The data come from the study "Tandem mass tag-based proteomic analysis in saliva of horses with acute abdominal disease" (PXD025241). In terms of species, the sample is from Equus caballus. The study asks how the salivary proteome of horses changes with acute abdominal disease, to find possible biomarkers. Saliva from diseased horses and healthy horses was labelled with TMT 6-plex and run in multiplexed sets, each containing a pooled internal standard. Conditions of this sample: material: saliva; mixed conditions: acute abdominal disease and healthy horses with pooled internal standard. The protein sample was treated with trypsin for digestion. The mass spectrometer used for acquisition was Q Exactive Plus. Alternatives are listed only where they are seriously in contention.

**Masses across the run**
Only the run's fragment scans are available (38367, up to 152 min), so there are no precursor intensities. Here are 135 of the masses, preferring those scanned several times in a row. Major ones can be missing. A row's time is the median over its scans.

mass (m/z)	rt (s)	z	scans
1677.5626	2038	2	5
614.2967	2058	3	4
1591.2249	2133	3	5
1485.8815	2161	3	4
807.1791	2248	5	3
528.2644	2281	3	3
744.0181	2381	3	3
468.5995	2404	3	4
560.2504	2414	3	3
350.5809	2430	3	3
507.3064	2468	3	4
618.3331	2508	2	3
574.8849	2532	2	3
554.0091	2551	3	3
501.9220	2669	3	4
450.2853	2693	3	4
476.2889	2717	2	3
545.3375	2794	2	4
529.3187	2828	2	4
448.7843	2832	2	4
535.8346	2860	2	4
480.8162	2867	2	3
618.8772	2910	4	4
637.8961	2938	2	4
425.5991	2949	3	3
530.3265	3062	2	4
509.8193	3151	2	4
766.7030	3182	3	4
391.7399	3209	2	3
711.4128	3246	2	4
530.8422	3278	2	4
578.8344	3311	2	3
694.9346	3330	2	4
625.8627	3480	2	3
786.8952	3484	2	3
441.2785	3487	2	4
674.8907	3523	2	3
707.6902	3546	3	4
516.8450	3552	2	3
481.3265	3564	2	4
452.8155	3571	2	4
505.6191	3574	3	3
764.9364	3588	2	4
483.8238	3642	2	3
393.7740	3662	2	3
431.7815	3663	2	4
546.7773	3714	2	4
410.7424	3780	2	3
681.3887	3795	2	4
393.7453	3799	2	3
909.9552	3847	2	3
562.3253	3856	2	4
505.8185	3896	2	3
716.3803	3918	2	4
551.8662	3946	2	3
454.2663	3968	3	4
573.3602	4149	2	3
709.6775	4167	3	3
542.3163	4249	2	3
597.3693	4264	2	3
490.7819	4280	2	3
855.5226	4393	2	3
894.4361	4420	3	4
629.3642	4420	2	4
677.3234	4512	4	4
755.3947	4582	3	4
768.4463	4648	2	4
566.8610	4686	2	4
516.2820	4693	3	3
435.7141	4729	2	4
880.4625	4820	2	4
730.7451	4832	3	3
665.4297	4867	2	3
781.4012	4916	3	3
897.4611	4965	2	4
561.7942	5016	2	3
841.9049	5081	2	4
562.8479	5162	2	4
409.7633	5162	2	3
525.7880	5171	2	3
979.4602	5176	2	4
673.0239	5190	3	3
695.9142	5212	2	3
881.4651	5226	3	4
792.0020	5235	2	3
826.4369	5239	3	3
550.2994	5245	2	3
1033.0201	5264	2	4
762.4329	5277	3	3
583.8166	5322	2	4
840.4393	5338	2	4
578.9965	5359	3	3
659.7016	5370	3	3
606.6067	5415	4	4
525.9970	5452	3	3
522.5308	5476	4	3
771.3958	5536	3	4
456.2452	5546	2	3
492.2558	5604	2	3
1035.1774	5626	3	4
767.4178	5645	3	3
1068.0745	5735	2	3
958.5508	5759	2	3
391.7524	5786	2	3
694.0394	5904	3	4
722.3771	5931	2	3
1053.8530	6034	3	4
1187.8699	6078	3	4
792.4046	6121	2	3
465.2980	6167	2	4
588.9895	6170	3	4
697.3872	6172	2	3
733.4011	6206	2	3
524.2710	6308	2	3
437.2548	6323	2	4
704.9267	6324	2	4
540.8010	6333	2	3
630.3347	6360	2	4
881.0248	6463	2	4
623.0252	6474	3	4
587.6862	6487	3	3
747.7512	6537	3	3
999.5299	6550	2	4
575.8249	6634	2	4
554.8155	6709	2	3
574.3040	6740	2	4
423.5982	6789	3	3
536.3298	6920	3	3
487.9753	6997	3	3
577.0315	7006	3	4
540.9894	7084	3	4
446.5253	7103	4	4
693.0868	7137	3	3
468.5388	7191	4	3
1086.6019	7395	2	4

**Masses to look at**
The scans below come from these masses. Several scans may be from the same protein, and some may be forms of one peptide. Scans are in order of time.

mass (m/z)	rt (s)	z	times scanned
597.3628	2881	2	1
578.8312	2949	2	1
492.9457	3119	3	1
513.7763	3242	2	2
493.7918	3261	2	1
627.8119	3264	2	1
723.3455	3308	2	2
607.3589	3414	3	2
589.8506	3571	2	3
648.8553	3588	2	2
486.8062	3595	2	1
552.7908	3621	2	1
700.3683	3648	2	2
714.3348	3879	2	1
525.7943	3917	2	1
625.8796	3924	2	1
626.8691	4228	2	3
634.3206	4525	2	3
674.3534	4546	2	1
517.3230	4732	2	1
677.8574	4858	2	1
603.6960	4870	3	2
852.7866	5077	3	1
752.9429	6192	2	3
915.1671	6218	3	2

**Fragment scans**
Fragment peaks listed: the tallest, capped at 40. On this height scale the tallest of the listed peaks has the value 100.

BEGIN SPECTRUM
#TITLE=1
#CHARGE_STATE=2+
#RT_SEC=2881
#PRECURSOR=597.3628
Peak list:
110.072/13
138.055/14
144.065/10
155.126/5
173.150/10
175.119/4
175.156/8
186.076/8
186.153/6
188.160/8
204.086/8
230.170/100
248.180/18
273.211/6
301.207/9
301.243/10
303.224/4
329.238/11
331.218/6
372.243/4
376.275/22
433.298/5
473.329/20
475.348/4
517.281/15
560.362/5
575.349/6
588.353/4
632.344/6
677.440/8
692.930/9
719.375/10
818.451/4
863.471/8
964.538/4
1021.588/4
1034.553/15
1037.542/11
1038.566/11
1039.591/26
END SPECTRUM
Sequence: [TMT6plex]-TADTTVK[TMT6plex]
Est. probability: 0.95
Protein: Deoxyribonuclease-1 (DNASE1, Q4AEE3)
Ions assigned:
376.275	y(1) +K[TMT6plex]
475.348	y(2) +V
677.440	y(4) +TT
331.218	b(1) +[TMT6plex]-T
517.281	b(3) +AD
719.375	b(5) +TT
818.451	b(6) +V
303.224	a(1)
588.353	precursor-H2O^2+
230.170	whole tag

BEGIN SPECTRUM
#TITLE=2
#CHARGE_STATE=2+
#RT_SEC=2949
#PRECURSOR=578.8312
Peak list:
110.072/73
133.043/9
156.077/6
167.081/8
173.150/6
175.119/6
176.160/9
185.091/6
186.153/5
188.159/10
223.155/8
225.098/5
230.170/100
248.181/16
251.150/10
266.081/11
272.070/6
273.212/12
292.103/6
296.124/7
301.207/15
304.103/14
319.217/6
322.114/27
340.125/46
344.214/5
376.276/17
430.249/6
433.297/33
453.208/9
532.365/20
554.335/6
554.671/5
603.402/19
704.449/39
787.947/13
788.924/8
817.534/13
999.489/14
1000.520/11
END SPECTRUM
Sequence: DSHLTAVGK[TMT6plex]
Est. probability: 0.99
Protein: Deoxyribonuclease-1 (DNASE1, Q4AEE3)
Ions assigned:
376.276	y(1) +K[TMT6plex]
433.297	y(2) +G
532.365	y(3) +V
603.402	y(4) +A
704.449	y(5) +T
817.534	y(6) +L
340.125	b(3) +DSH
453.208	b(4) +L
344.214	y(5)-NH3^2+
322.114	b(3)-H2O
223.155	int(HL-CO)
225.098	int(SH)
251.150	int(HL)
110.072	imm(H)
230.170	whole tag

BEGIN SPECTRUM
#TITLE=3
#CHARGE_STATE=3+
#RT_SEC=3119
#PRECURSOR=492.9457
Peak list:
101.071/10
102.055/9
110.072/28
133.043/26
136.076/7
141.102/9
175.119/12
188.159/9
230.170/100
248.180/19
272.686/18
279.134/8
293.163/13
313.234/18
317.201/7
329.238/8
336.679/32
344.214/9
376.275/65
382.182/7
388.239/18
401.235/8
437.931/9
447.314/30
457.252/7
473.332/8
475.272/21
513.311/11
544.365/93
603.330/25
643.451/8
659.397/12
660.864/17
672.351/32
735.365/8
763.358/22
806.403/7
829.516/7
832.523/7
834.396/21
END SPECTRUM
Sequence: [TMT6plex]-SASQC[Carbamidomethyl]AVPAK[TMT6plex]
Est. probability: 0.99
Protein: Trefoil factor 3 (TFF3, F7DVQ8)
Ions assigned:
376.275	y(1) +K[TMT6plex]
447.314	y(2) +A
544.365	y(3) +P
272.686	y(3)^2+
317.201	b(1) +[TMT6plex]-S
388.239	b(2) +A
475.272	b(3) +S
603.330	b(4) +Q
763.358	b(5) +C[Carbamidomethyl]
834.396	b(6) +A
735.365	a(5)
806.403	a(6)
101.071	imm(Q)
133.043	imm(C(cam))
230.170	whole tag

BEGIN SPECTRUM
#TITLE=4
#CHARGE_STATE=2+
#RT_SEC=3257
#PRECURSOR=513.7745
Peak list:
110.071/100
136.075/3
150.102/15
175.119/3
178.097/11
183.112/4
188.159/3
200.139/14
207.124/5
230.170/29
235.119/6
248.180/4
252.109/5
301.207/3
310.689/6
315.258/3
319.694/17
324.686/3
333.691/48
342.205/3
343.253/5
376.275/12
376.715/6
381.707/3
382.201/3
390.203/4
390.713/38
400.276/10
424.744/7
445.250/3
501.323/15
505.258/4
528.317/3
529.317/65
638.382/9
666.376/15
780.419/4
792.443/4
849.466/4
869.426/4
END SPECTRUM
Sequence: [TMT6plex]-LGEHNID
Est. probability: 0.80
Protein: Trypsin (P00761, Sus scrofa), a common contaminant, if the peptide is right
Ions assigned:
343.253	b(1) +[TMT6plex]-L
400.276	b(2) +G
529.317	b(3) +E
666.376	b(4) +H
333.691	b(4)^2+
780.419	b(5) +N
390.713	b(5)^2+
324.686	b(4)-H2O^2+
381.707	b(5)-H2O^2+
382.201	b(5)-NH3^2+
315.258	a(1)
501.323	a(3)
638.382	a(4)
505.258	precursor-NH3^2+
252.109	int(HN)
110.071	imm(H)
230.170	whole tag

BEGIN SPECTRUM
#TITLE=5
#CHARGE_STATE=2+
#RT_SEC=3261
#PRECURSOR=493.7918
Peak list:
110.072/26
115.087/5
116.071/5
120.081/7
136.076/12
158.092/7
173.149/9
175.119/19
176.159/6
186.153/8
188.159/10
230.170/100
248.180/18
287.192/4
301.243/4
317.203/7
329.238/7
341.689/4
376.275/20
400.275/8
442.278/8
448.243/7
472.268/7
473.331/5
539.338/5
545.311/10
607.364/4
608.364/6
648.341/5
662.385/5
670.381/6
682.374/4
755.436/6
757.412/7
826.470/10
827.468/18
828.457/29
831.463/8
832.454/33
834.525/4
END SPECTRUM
Sequence: [TMT6plex]-VSEPLGR
Est. probability: 0.60
Protein: Deoxyribonuclease-1 (DNASE1, Q4AEE3), if the peptide is right
Ions assigned:
175.119	y(1) +R
442.278	y(4) +PLG
329.238	b(1) +[TMT6plex]-V
545.311	b(3) +SE
158.092	y(1)-NH3
301.243	a(1)
230.170	whole tag

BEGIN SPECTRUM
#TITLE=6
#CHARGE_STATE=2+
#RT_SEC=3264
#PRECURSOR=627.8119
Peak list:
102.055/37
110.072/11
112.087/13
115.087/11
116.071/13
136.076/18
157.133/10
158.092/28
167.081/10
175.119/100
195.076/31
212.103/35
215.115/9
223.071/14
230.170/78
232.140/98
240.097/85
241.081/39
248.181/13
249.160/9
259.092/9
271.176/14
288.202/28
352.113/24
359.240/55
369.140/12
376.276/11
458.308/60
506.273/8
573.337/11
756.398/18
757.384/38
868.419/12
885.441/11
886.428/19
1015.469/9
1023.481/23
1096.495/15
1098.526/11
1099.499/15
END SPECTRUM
Sequence: [TMT6plex]-FEETTADGR
Est. probability: 0.90
Protein: Fatty acid binding protein 5 (FABP5, F6RGN2)
Ions assigned:
175.119	y(1) +R
232.140	y(2) +G
506.273	b(2) +[TMT6plex]-FE
1023.481	b(7)
158.092	y(1)-NH3
215.115	y(2)-NH3
102.055	imm(E)
112.087	imm(R-NH3)
230.170	whole tag

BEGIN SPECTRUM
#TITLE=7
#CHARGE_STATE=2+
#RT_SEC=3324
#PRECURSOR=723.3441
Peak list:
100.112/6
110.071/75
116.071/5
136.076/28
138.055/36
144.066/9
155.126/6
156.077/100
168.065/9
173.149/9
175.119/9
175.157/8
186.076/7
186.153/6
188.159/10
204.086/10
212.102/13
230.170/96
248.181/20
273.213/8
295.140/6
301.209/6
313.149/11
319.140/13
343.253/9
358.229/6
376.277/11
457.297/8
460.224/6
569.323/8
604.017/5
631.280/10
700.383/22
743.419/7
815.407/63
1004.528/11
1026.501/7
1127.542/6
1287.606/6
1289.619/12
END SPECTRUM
Sequence: [TMT6plex]-LNQDDPNTYH
Est. probability: 0.99
Protein: Deoxyribonuclease-1 (DNASE1, Q4AEE3)
Ions assigned:
156.077	y(1) +H
319.140	y(2) +Y
631.280	y(5) +PNT
343.253	b(1) +[TMT6plex]-L
457.297	b(2) +N
700.383	b(4) +QD
815.407	b(5) +D
1026.501	b(7) +PN
1127.542	b(8) +T
212.102	int(PN)
295.140	int(PNT-H2O)
313.149	int(PNT)
110.071	imm(H)
136.076	imm(Y)
230.170	whole tag

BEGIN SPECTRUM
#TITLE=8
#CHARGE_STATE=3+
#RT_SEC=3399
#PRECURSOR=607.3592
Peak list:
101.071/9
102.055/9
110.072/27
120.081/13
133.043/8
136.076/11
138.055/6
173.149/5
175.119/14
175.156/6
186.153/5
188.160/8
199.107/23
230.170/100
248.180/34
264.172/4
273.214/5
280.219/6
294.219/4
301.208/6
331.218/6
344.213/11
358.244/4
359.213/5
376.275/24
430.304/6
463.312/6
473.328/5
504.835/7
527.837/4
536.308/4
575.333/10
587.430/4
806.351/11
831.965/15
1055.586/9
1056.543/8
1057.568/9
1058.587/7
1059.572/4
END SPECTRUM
Sequence: [TMT6plex]-K[TMT6plex]PLQETEC[Carbamidomethyl]K[TMT6plex]
Est. probability: 0.70
Protein: Trefoil factor 3 (TFF3, F7DVQ8), if the peptide is right
Ions assigned:
376.275	y(1) +K[TMT6plex]
536.308	y(2) +C[Carbamidomethyl]
587.430	b(1) +[TMT6plex]-K[TMT6plex]
294.219	b(1)^2+
463.312	b(4)^2+ +PLQ
527.837	b(5)^2+ +E
101.071	imm(Q)
102.055	imm(E)
133.043	imm(C(cam))
230.170	whole tag

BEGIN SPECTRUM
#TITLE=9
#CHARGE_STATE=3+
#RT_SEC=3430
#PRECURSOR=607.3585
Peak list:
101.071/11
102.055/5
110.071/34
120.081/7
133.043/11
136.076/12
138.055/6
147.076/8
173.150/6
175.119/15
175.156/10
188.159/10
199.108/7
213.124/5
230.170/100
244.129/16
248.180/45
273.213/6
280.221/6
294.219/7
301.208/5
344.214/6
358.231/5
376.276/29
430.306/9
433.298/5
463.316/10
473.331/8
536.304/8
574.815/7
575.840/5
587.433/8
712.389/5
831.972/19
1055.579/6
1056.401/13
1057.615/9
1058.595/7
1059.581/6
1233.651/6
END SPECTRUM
Sequence: [TMT6plex]-K[TMT6plex]PLQETEC[Carbamidomethyl]K[TMT6plex]
Est. probability: 0.50
Protein: Trefoil factor 3 (TFF3, F7DVQ8), if the peptide is right
Ions assigned:
376.276	y(1) +K[TMT6plex]
536.304	y(2) +C[Carbamidomethyl]
1233.651	y(8)
587.433	b(1) +[TMT6plex]-K[TMT6plex]
294.219	b(1)^2+
463.316	b(4)^2+ +PLQ
101.071	imm(Q)
102.055	imm(E)
133.043	imm(C(cam))
230.170	whole tag

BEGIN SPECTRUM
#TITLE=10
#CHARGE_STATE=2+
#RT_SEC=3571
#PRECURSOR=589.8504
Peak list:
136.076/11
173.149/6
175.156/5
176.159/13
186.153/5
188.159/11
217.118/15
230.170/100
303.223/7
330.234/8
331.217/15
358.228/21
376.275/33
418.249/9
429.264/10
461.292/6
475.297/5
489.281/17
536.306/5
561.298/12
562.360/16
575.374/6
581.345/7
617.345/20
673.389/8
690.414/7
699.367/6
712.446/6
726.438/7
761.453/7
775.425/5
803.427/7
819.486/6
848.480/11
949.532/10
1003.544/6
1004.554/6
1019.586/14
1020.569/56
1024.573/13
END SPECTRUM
Sequence: unknown

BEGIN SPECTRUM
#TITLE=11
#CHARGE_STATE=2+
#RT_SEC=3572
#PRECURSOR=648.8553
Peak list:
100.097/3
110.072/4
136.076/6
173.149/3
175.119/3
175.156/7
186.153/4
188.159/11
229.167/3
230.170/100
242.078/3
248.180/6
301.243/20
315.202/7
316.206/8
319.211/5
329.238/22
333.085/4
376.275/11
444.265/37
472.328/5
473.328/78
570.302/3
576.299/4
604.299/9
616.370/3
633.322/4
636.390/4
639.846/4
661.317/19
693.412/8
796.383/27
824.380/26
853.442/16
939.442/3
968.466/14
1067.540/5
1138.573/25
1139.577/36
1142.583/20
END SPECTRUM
Sequence: [TMT6plex]-VDC[Carbamidomethyl]GYPK[TMT6plex]
Est. probability: 0.99
Protein: Trefoil factor 3 (TFF3, F7DVQ8)
Ions assigned:
376.275	y(1) +K[TMT6plex]
473.328	y(2) +P
636.390	y(3) +Y
693.412	y(4) +G
853.442	y(5) +C[Carbamidomethyl]
968.466	y(6) +D
329.238	b(1) +[TMT6plex]-V
444.265	b(2) +D
604.299	b(3) +C[Carbamidomethyl]
661.317	b(4) +G
824.380	b(5) +Y
301.243	a(1)
576.299	a(3)
633.322	a(4)
796.383	a(5)
639.846	precursor-H2O^2+
333.085	int(DC[Carbamidomethyl]G)
136.076	imm(Y)
230.170	whole tag

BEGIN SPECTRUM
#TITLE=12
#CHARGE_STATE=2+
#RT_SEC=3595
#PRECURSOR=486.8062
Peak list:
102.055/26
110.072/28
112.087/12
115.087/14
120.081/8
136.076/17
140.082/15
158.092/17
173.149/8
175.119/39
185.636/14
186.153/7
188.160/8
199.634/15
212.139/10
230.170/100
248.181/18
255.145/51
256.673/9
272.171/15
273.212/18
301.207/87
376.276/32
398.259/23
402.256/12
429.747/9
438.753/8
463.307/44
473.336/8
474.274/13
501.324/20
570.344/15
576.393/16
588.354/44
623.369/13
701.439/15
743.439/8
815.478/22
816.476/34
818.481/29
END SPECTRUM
Sequence: [TMT6plex]-ATVSLPR
Est. probability: 0.99
Protein: Trypsin (P00761, Sus scrofa), a common contaminant
Ions assigned:
175.119	y(1) +R
272.171	y(2) +P
301.207	b(1) +[TMT6plex]-A
402.256	b(2) +T
501.324	b(3) +V
588.354	b(4) +S
701.439	b(5) +L
158.092	y(1)-NH3
255.145	y(2)-NH3
570.344	b(4)-H2O
273.212	a(1)
112.087	imm(R-NH3)
230.170	whole tag

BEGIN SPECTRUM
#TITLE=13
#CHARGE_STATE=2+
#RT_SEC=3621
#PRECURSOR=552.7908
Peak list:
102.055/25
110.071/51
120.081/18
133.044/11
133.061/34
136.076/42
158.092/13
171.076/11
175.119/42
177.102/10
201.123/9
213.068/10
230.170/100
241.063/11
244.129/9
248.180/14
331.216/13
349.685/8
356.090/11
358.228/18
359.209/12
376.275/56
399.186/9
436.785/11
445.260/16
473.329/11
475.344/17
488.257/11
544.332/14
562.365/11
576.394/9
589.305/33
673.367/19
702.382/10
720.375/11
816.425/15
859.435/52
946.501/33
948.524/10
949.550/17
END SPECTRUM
Sequence: [TMT6plex]-QSVEADIN
Est. probability: 0.98
Ions assigned:
133.061	y(1) +N
358.228	b(1) +[TMT6plex]-Q
445.260	b(2) +S
544.332	b(3) +V
673.367	b(4) +E
859.435	b(6) +AD
102.055	imm(E)
230.170	whole tag

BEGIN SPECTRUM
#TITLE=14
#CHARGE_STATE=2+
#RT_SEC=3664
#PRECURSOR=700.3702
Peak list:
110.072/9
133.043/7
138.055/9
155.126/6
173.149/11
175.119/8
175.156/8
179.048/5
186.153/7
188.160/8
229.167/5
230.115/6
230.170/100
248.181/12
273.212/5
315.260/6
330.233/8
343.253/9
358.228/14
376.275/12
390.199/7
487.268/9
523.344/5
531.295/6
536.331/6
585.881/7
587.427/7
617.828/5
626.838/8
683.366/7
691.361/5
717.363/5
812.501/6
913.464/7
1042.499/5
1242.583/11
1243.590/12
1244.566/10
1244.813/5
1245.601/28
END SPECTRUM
Sequence: [TMT6plex]-QETEC[Carbamidomethyl]K[TMT6plex]F
Est. probability: 0.98
Protein: Trefoil factor 3 (TFF3, F7DVQ8)
Ions assigned:
523.344	y(2) +K[TMT6plex]F
683.366	y(3) +C[Carbamidomethyl]
913.464	y(5) +TE
1042.499	y(6) +E
358.228	b(1) +[TMT6plex]-Q
487.268	b(2) +E
717.363	b(4) +TE
617.828	b(6)^2+ +C[Carbamidomethyl]K[TMT6plex]
330.233	a(1)
691.361	precursor-H2O^2+
133.043	imm(C(cam))
230.170	whole tag

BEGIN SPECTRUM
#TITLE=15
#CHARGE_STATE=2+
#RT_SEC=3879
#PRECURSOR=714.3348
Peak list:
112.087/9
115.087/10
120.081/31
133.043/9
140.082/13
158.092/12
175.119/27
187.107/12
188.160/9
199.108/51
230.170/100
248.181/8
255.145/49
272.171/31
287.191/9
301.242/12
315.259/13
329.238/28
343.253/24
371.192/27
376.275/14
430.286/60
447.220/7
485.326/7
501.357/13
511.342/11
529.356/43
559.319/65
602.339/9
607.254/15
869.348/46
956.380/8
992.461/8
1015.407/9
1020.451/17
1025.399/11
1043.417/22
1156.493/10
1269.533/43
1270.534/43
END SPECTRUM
Sequence: [TMT6plex]-GC[Carbamidomethyl]C[Carbamidomethyl]FDSSIPR
Est. probability: 0.99
Protein: Trefoil factor 3 (TFF3, F7DVQ8)
Ions assigned:
175.119	y(1) +R
272.171	y(2) +P
559.319	y(5) +SSI
287.191	b(1) +[TMT6plex]-G
447.220	b(2) +C[Carbamidomethyl]
607.254	b(3) +C[Carbamidomethyl]
869.348	b(5) +FD
956.380	b(6) +S
1043.417	b(7) +S
1156.493	b(8) +I
158.092	y(1)-NH3
255.145	y(2)-NH3
1025.399	b(7)-H2O
112.087	imm(R-NH3)
120.081	imm(F)
133.043	imm(C(cam))
230.170	whole tag

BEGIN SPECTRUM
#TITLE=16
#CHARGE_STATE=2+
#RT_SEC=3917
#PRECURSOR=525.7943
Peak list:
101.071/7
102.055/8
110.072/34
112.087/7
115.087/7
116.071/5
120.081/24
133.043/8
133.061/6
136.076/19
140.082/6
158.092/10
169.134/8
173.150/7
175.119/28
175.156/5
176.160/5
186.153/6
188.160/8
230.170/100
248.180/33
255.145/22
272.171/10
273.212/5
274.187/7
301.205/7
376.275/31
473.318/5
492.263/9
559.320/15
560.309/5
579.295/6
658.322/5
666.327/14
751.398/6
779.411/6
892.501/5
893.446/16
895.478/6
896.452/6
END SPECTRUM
Against scan 15, the neutral mass is about 377.08 Da lighter. The peaks in common include scan 15's y(1), y(2) and y(5). Shifted by that mass: scan 15's b(5) to 492.263 (b(2) here), b(6) to 579.295 (b(3) here), b(7) to 666.327 (b(4) here), b(8) to 779.411 (b(5) here).
Sequence: [TMT6plex]-FDSSIPR
Est. probability: 0.98
Protein: Trefoil factor 3 (TFF3, F7DVQ8)
Ions assigned:
175.119	y(1) +R
272.171	y(2) +P
559.320	y(5) +SSI
492.263	b(2) +[TMT6plex]-FD
579.295	b(3) +S
666.327	b(4) +S
779.411	b(5) +I
158.092	y(1)-NH3
255.145	y(2)-NH3
112.087	imm(R-NH3)
120.081	imm(F)
230.170	whole tag

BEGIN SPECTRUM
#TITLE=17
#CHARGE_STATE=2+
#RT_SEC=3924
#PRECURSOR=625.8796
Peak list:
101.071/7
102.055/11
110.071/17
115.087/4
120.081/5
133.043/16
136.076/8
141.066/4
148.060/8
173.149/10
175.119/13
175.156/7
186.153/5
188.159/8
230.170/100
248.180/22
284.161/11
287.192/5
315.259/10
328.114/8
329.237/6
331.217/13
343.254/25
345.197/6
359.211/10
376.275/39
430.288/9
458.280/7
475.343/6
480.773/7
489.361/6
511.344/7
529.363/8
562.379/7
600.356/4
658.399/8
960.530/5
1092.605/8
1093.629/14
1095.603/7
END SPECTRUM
Sequence: [TMT6plex]-EVAAQFK[TMT6plex]
Est. probability: 0.95
Protein: Secretoglobin family 2A member 2 (LOC100629936, F6WF42)
Ions assigned:
376.275	y(1) +K[TMT6plex]
359.211	b(1) +[TMT6plex]-E
458.280	b(2) +V
600.356	b(4) +AA
331.217	a(1)
430.288	a(2)
101.071	imm(Q)
102.055	imm(E)
120.081	imm(F)
230.170	whole tag

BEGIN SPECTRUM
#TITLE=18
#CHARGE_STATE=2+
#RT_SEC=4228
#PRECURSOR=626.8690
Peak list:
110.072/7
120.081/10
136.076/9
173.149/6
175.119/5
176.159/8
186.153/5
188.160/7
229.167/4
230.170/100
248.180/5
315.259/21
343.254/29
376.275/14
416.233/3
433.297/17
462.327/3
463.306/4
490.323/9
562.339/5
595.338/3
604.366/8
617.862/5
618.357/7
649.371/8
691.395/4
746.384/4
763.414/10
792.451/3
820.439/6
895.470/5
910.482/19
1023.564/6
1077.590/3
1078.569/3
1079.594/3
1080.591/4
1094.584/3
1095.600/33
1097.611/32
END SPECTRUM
Sequence: [TMT6plex]-LFGNN[Deamidated]TK[TMT6plex]
Est. probability: 0.55
Lower-ranked matches: [TMT6plex]-LFGN[Deamidated]NTK[TMT6plex] (prob. 0.30)
Positional isomers that this scan does not fully resolve.
Protein: Mucin 2, oligomeric mucus/gel-forming (A0A9L0SXN7)
Ions assigned under the best match:
376.275	y(1) +K[TMT6plex]
763.414	y(5)
910.482	y(6) +F
343.254	b(1) +[TMT6plex]-L
490.323	b(2) +F
746.384	y(5)-NH3
315.259	a(1)
462.327	a(2)
617.862	precursor-H2O^2+
618.357	precursor-NH3^2+
120.081	imm(F)
230.170	whole tag

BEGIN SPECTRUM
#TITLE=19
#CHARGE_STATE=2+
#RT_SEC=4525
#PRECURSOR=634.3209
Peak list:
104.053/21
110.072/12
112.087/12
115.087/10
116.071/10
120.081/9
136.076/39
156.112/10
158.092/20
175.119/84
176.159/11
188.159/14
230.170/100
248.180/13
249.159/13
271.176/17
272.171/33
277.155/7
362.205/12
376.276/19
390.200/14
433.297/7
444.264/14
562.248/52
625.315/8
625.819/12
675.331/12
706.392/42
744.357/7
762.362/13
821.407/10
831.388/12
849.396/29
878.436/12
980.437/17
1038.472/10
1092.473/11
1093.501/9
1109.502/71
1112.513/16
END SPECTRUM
Sequence: [TMT6plex]-N[Deamidated]QAMSSMIR
Est. probability: 0.70
Lower-ranked matches: [TMT6plex]-NQ[Deamidated]AMSSMIR (prob. 0.25)
Positional isomers that this scan does not fully resolve.
Protein: Coiled-coil domain containing 158 (CCDC158, F7DF27)
Ions assigned under the best match:
175.119	y(1) +R
675.331	b(4)
762.362	b(5) +S
849.396	b(6) +S
980.437	b(7) +M
158.092	y(1)-NH3
271.176	y(2)-NH3
744.357	b(5)-H2O
831.388	b(6)-H2O
625.315	precursor-H2O^2+
104.053	imm(M)
112.087	imm(R-NH3)
230.170	whole tag
625.819	precursor-H2O^2+ isotope

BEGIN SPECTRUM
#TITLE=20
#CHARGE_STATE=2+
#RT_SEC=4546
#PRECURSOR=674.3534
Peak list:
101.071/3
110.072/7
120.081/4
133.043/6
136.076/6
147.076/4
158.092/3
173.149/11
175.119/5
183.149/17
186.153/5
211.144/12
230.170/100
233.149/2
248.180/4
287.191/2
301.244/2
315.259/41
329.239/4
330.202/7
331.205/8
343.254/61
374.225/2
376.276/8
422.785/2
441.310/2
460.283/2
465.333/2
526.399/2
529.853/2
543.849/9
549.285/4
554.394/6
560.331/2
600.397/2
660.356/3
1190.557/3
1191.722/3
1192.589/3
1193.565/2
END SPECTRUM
Sequence: no peptide assigned

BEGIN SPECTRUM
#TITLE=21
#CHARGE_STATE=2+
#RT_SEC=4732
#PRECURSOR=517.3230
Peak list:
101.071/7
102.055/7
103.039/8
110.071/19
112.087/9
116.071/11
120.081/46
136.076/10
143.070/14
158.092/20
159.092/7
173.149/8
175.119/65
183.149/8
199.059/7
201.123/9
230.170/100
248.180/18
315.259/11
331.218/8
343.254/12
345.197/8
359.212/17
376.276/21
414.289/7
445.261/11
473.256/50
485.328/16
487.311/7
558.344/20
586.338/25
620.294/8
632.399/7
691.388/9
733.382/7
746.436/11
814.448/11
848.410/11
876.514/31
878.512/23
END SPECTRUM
Sequence: [TMT6plex]-IAAFNIR
Est. probability: 0.99
Protein: Deoxyribonuclease-1 (DNASE1, Q4AEE3)
Ions assigned:
175.119	y(1) +R
691.388	y(6)
343.254	b(1) +[TMT6plex]-I
414.289	b(2) +A
485.328	b(3) +A
632.399	b(4) +F
746.436	b(5) +N
158.092	y(1)-NH3
315.259	a(1)
112.087	imm(R-NH3)
120.081	imm(F)
230.170	whole tag

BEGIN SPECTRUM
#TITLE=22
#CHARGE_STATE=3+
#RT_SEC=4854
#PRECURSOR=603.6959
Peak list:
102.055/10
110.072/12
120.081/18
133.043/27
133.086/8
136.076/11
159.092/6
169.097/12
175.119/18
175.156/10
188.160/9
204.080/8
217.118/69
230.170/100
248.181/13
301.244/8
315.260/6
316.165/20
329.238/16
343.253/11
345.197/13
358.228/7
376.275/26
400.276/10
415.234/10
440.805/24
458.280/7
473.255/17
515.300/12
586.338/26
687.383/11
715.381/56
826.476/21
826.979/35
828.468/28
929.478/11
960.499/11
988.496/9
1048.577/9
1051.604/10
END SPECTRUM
Sequence: [TMT6plex]-QDLVEDFK[TMT6plex]K[TMT6plex]
Est. probability: 0.98
Ions assigned:
376.275	y(1) +K[TMT6plex]
440.805	y(3)^2+ +FK[TMT6plex]
358.228	b(1) +[TMT6plex]-Q
473.255	b(2) +D
586.338	b(3) +L
929.478	b(6) +VED
102.055	imm(E)
120.081	imm(F)
230.170	whole tag

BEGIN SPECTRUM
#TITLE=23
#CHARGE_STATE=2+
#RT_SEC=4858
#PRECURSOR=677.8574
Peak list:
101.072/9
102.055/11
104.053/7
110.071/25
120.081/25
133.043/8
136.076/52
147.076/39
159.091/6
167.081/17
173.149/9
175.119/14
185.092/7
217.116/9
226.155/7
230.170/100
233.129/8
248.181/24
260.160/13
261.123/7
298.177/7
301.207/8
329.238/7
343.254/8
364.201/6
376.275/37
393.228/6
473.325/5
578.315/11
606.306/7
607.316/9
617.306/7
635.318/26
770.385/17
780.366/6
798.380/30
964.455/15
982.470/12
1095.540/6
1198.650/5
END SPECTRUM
Sequence: [TMT6plex]-SSGSSYPSLLQ
Est. probability: 0.99
Protein: Trypsin (P00761, Sus scrofa), a common contaminant
Ions assigned:
147.076	y(1) +Q
260.160	y(2) +L
635.318	b(5)
798.380	b(6) +Y
982.470	b(8) +PS
1095.540	b(9) +L
617.306	b(5)-H2O
780.366	b(6)-H2O
964.455	b(8)-H2O
770.385	a(6)
298.177	int(PSL)
101.072	imm(Q)
136.076	imm(Y)
230.170	whole tag

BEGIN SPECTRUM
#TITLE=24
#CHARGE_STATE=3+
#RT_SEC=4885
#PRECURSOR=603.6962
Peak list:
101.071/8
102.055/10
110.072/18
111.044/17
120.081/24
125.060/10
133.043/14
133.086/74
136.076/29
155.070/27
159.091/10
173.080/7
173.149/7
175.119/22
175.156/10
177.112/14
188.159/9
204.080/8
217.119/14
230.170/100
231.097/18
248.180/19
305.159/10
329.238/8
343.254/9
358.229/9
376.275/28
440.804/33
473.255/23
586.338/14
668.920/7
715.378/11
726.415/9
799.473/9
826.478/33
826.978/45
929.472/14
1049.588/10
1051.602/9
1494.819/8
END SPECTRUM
The same precursor as scan 22. Recurring here: scan 22's b(1), b(2), b(3), b(6), y(1) and y(3)^2+.
Sequence: [TMT6plex]-QDLVEDFK[TMT6plex]K[TMT6plex]
Est. probability: 0.98
Ions assigned:
376.275	y(1) +K[TMT6plex]
440.804	y(3)^2+ +FK[TMT6plex]
668.920	y(7)^2+
358.229	b(1) +[TMT6plex]-Q
473.255	b(2) +D
586.338	b(3) +L
929.472	b(6) +VED
101.071	imm(Q)
102.055	imm(E)
120.081	imm(F)
230.170	whole tag

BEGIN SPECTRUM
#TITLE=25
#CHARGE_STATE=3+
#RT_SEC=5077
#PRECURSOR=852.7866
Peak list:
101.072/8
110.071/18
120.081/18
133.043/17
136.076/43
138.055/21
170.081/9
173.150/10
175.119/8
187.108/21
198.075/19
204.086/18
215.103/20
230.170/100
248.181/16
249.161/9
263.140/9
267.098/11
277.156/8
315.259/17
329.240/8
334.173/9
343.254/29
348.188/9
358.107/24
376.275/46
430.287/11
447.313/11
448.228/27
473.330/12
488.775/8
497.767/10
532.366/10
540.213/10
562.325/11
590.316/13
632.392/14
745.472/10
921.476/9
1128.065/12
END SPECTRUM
Sequence: [TMT6plex]-GEHNIDVLEGNEQFINAAK[TMT6plex]
Est. probability: 0.90
Protein: Trypsin (P00761, Sus scrofa), a common contaminant
Ions assigned:
376.275	y(1) +K[TMT6plex]
447.313	y(2) +A
632.392	y(4) +NA
745.472	y(5) +I
277.156	b(3)^2+ +[TMT6plex]-GEH
334.173	b(4)^2+ +N
448.228	b(6)^2+ +ID
497.767	b(7)^2+ +V
430.287	y(2)-NH3
101.072	imm(Q)
110.071	imm(H)
120.081	imm(F)
230.170	whole tag

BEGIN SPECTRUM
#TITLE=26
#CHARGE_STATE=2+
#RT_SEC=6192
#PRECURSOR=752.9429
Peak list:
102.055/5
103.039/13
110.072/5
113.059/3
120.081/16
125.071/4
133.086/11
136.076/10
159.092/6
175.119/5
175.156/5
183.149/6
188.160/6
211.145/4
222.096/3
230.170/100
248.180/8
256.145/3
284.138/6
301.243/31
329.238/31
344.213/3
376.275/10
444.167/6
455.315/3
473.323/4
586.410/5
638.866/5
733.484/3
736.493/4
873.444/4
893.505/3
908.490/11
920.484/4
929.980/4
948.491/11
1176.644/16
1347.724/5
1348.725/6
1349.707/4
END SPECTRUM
Sequence: [TMT6plex]-VPWC[Carbamidomethyl]FK[TMT6plex]PL
Est. probability: 0.99
Protein: Trefoil factor 3 (TFF3, F7DVQ8)
Ions assigned:
586.410	y(3) +K[TMT6plex]PL
733.484	y(4) +F
893.505	y(5) +C[Carbamidomethyl]
1176.644	y(7) +PW
329.238	b(1) +[TMT6plex]-V
638.866	b(6)^2+
211.145	y(2)-H2O
301.243	a(1)
444.167	int(PWC[Carbamidomethyl])
948.491	int(PWC[Carbamidomethyl]FK[TMT6plex])
120.081	imm(F)
159.092	imm(W)
230.170	whole tag

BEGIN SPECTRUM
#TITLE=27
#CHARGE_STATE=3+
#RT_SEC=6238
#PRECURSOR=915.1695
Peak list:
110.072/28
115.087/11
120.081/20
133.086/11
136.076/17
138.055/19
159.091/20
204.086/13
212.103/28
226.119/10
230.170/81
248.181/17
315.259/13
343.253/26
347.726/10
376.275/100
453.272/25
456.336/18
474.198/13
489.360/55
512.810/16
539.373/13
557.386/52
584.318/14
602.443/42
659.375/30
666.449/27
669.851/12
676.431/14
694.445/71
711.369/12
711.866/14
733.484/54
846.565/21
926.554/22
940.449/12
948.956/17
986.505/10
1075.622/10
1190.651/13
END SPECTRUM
Sequence: [TMT6plex]-IITHPNFN[Deamidated]GNTLDNDIMLIK[TMT6plex] with an M+1 precursor
Est. probability: 0.90
Protein: Trypsin (P00761, Sus scrofa), a common contaminant
Ions assigned:
376.275	y(1) +K[TMT6plex]
489.360	y(2) +I
602.443	y(3) +L
733.484	y(4) +M
846.565	y(5) +I
1075.622	y(7) +ND
1190.651	y(8) +D
343.253	b(1) +[TMT6plex]-I
456.336	b(2) +I
557.386	b(3) +T
694.445	b(4) +H
347.726	b(4)^2+
453.272	b(6)^2+ +PN
584.318	b(8)^2+ +FN[Deamidated]
669.851	b(10)^2+ +GN
948.956	b(15)^2+
539.373	b(3)-H2O
676.431	b(4)-H2O
711.369	b(11)-H2O^2+
711.866	b(11)-NH3^2+
940.449	b(15)-NH3^2+
315.259	a(1)
666.449	a(4)
212.103	int(PN)
474.198	int(PNFN[Deamidated])
110.072	imm(H)
120.081	imm(F)
230.170	whole tag

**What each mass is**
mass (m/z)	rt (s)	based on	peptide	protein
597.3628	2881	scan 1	[TMT6plex]-TADTTVK[TMT6plex]	DNASE1
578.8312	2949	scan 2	DSHLTAVGK[TMT6plex]	DNASE1
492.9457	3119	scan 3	[TMT6plex]-SASQC[Carbamidomethyl]AVPAK[TMT6plex]	TFF3
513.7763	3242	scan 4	[TMT6plex]-LGEHNID (uncertain)	Trypsin (P00761) of Sus scrofa, a contaminant, if the peptide is right
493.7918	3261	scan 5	[TMT6plex]-VSEPLGR (uncertain)	DNASE1, if the peptide is right
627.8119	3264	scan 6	[TMT6plex]-FEETTADGR	FABP5
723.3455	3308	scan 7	[TMT6plex]-LNQDDPNTYH	DNASE1
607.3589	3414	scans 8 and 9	[TMT6plex]-K[TMT6plex]PLQETEC[Carbamidomethyl]K[TMT6plex] (uncertain)	TFF3, if the peptide is right
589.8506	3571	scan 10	not assigned	-
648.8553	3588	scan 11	[TMT6plex]-VDC[Carbamidomethyl]GYPK[TMT6plex]	TFF3
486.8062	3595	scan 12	[TMT6plex]-ATVSLPR	Trypsin (P00761) of Sus scrofa, a contaminant
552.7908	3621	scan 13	[TMT6plex]-QSVEADIN	-
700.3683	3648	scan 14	[TMT6plex]-QETEC[Carbamidomethyl]K[TMT6plex]F	TFF3
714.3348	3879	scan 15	[TMT6plex]-GC[Carbamidomethyl]C[Carbamidomethyl]FDSSIPR	TFF3
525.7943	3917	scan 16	[TMT6plex]-FDSSIPR	TFF3
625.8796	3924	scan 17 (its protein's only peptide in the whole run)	[TMT6plex]-EVAAQFK[TMT6plex]	Secretoglobin family 2A member 2 (F6WF42) (rests on one peptide)
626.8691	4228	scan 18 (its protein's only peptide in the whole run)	[TMT6plex]-LFGNN[Deamidated]TK[TMT6plex] (site uncertain)	Mucin 2, oligomeric mucus/gel-forming (A0A9L0SXN7) (rests on one peptide)
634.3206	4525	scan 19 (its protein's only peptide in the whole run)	[TMT6plex]-N[Deamidated]QAMSSMIR (site uncertain)	CCDC158 (rests on one peptide)
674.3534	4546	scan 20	not assigned	-
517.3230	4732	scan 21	[TMT6plex]-IAAFNIR	DNASE1
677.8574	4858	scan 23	[TMT6plex]-SSGSSYPSLLQ	Trypsin (P00761) of Sus scrofa, a contaminant
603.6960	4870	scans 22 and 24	[TMT6plex]-QDLVEDFK[TMT6plex]K[TMT6plex]	-
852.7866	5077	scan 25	[TMT6plex]-GEHNIDVLEGNEQFINAAK[TMT6plex]	Trypsin (P00761) of Sus scrofa, a contaminant
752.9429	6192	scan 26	[TMT6plex]-VPWC[Carbamidomethyl]FK[TMT6plex]PL	TFF3
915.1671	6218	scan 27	[TMT6plex]-IITHPNFN[Deamidated]GNTLDNDIMLIK[TMT6plex] with an M+1 precursor	Trypsin (P00761) of Sus scrofa, a contaminant

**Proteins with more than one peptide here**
- Scans 1, 2, 7 and 21: 4 peptides of Deoxyribonuclease-1 (DNASE1, Q4AEE3). These scans cover residues 25-31, 64-72, 77-86 and 221-227 of its 282 residues. Scan 5 may belong here too.
- Scans 3, 11, 14, 15, 16 and 26: 6 peptides of Trefoil factor 3 (TFF3, F7DVQ8). These scans cover residues 28-37, 40-46 and 56-80 of its 80 residues. Scans 8 and 9 may belong here too.
- Scans 12, 23, 25 and 27: 4 peptides of Trypsin (P00761, Sus scrofa), a common contaminant. These scans cover residues 59-97, 109-115 and 134-144 of its 231 residues. Scan 4 may belong here too.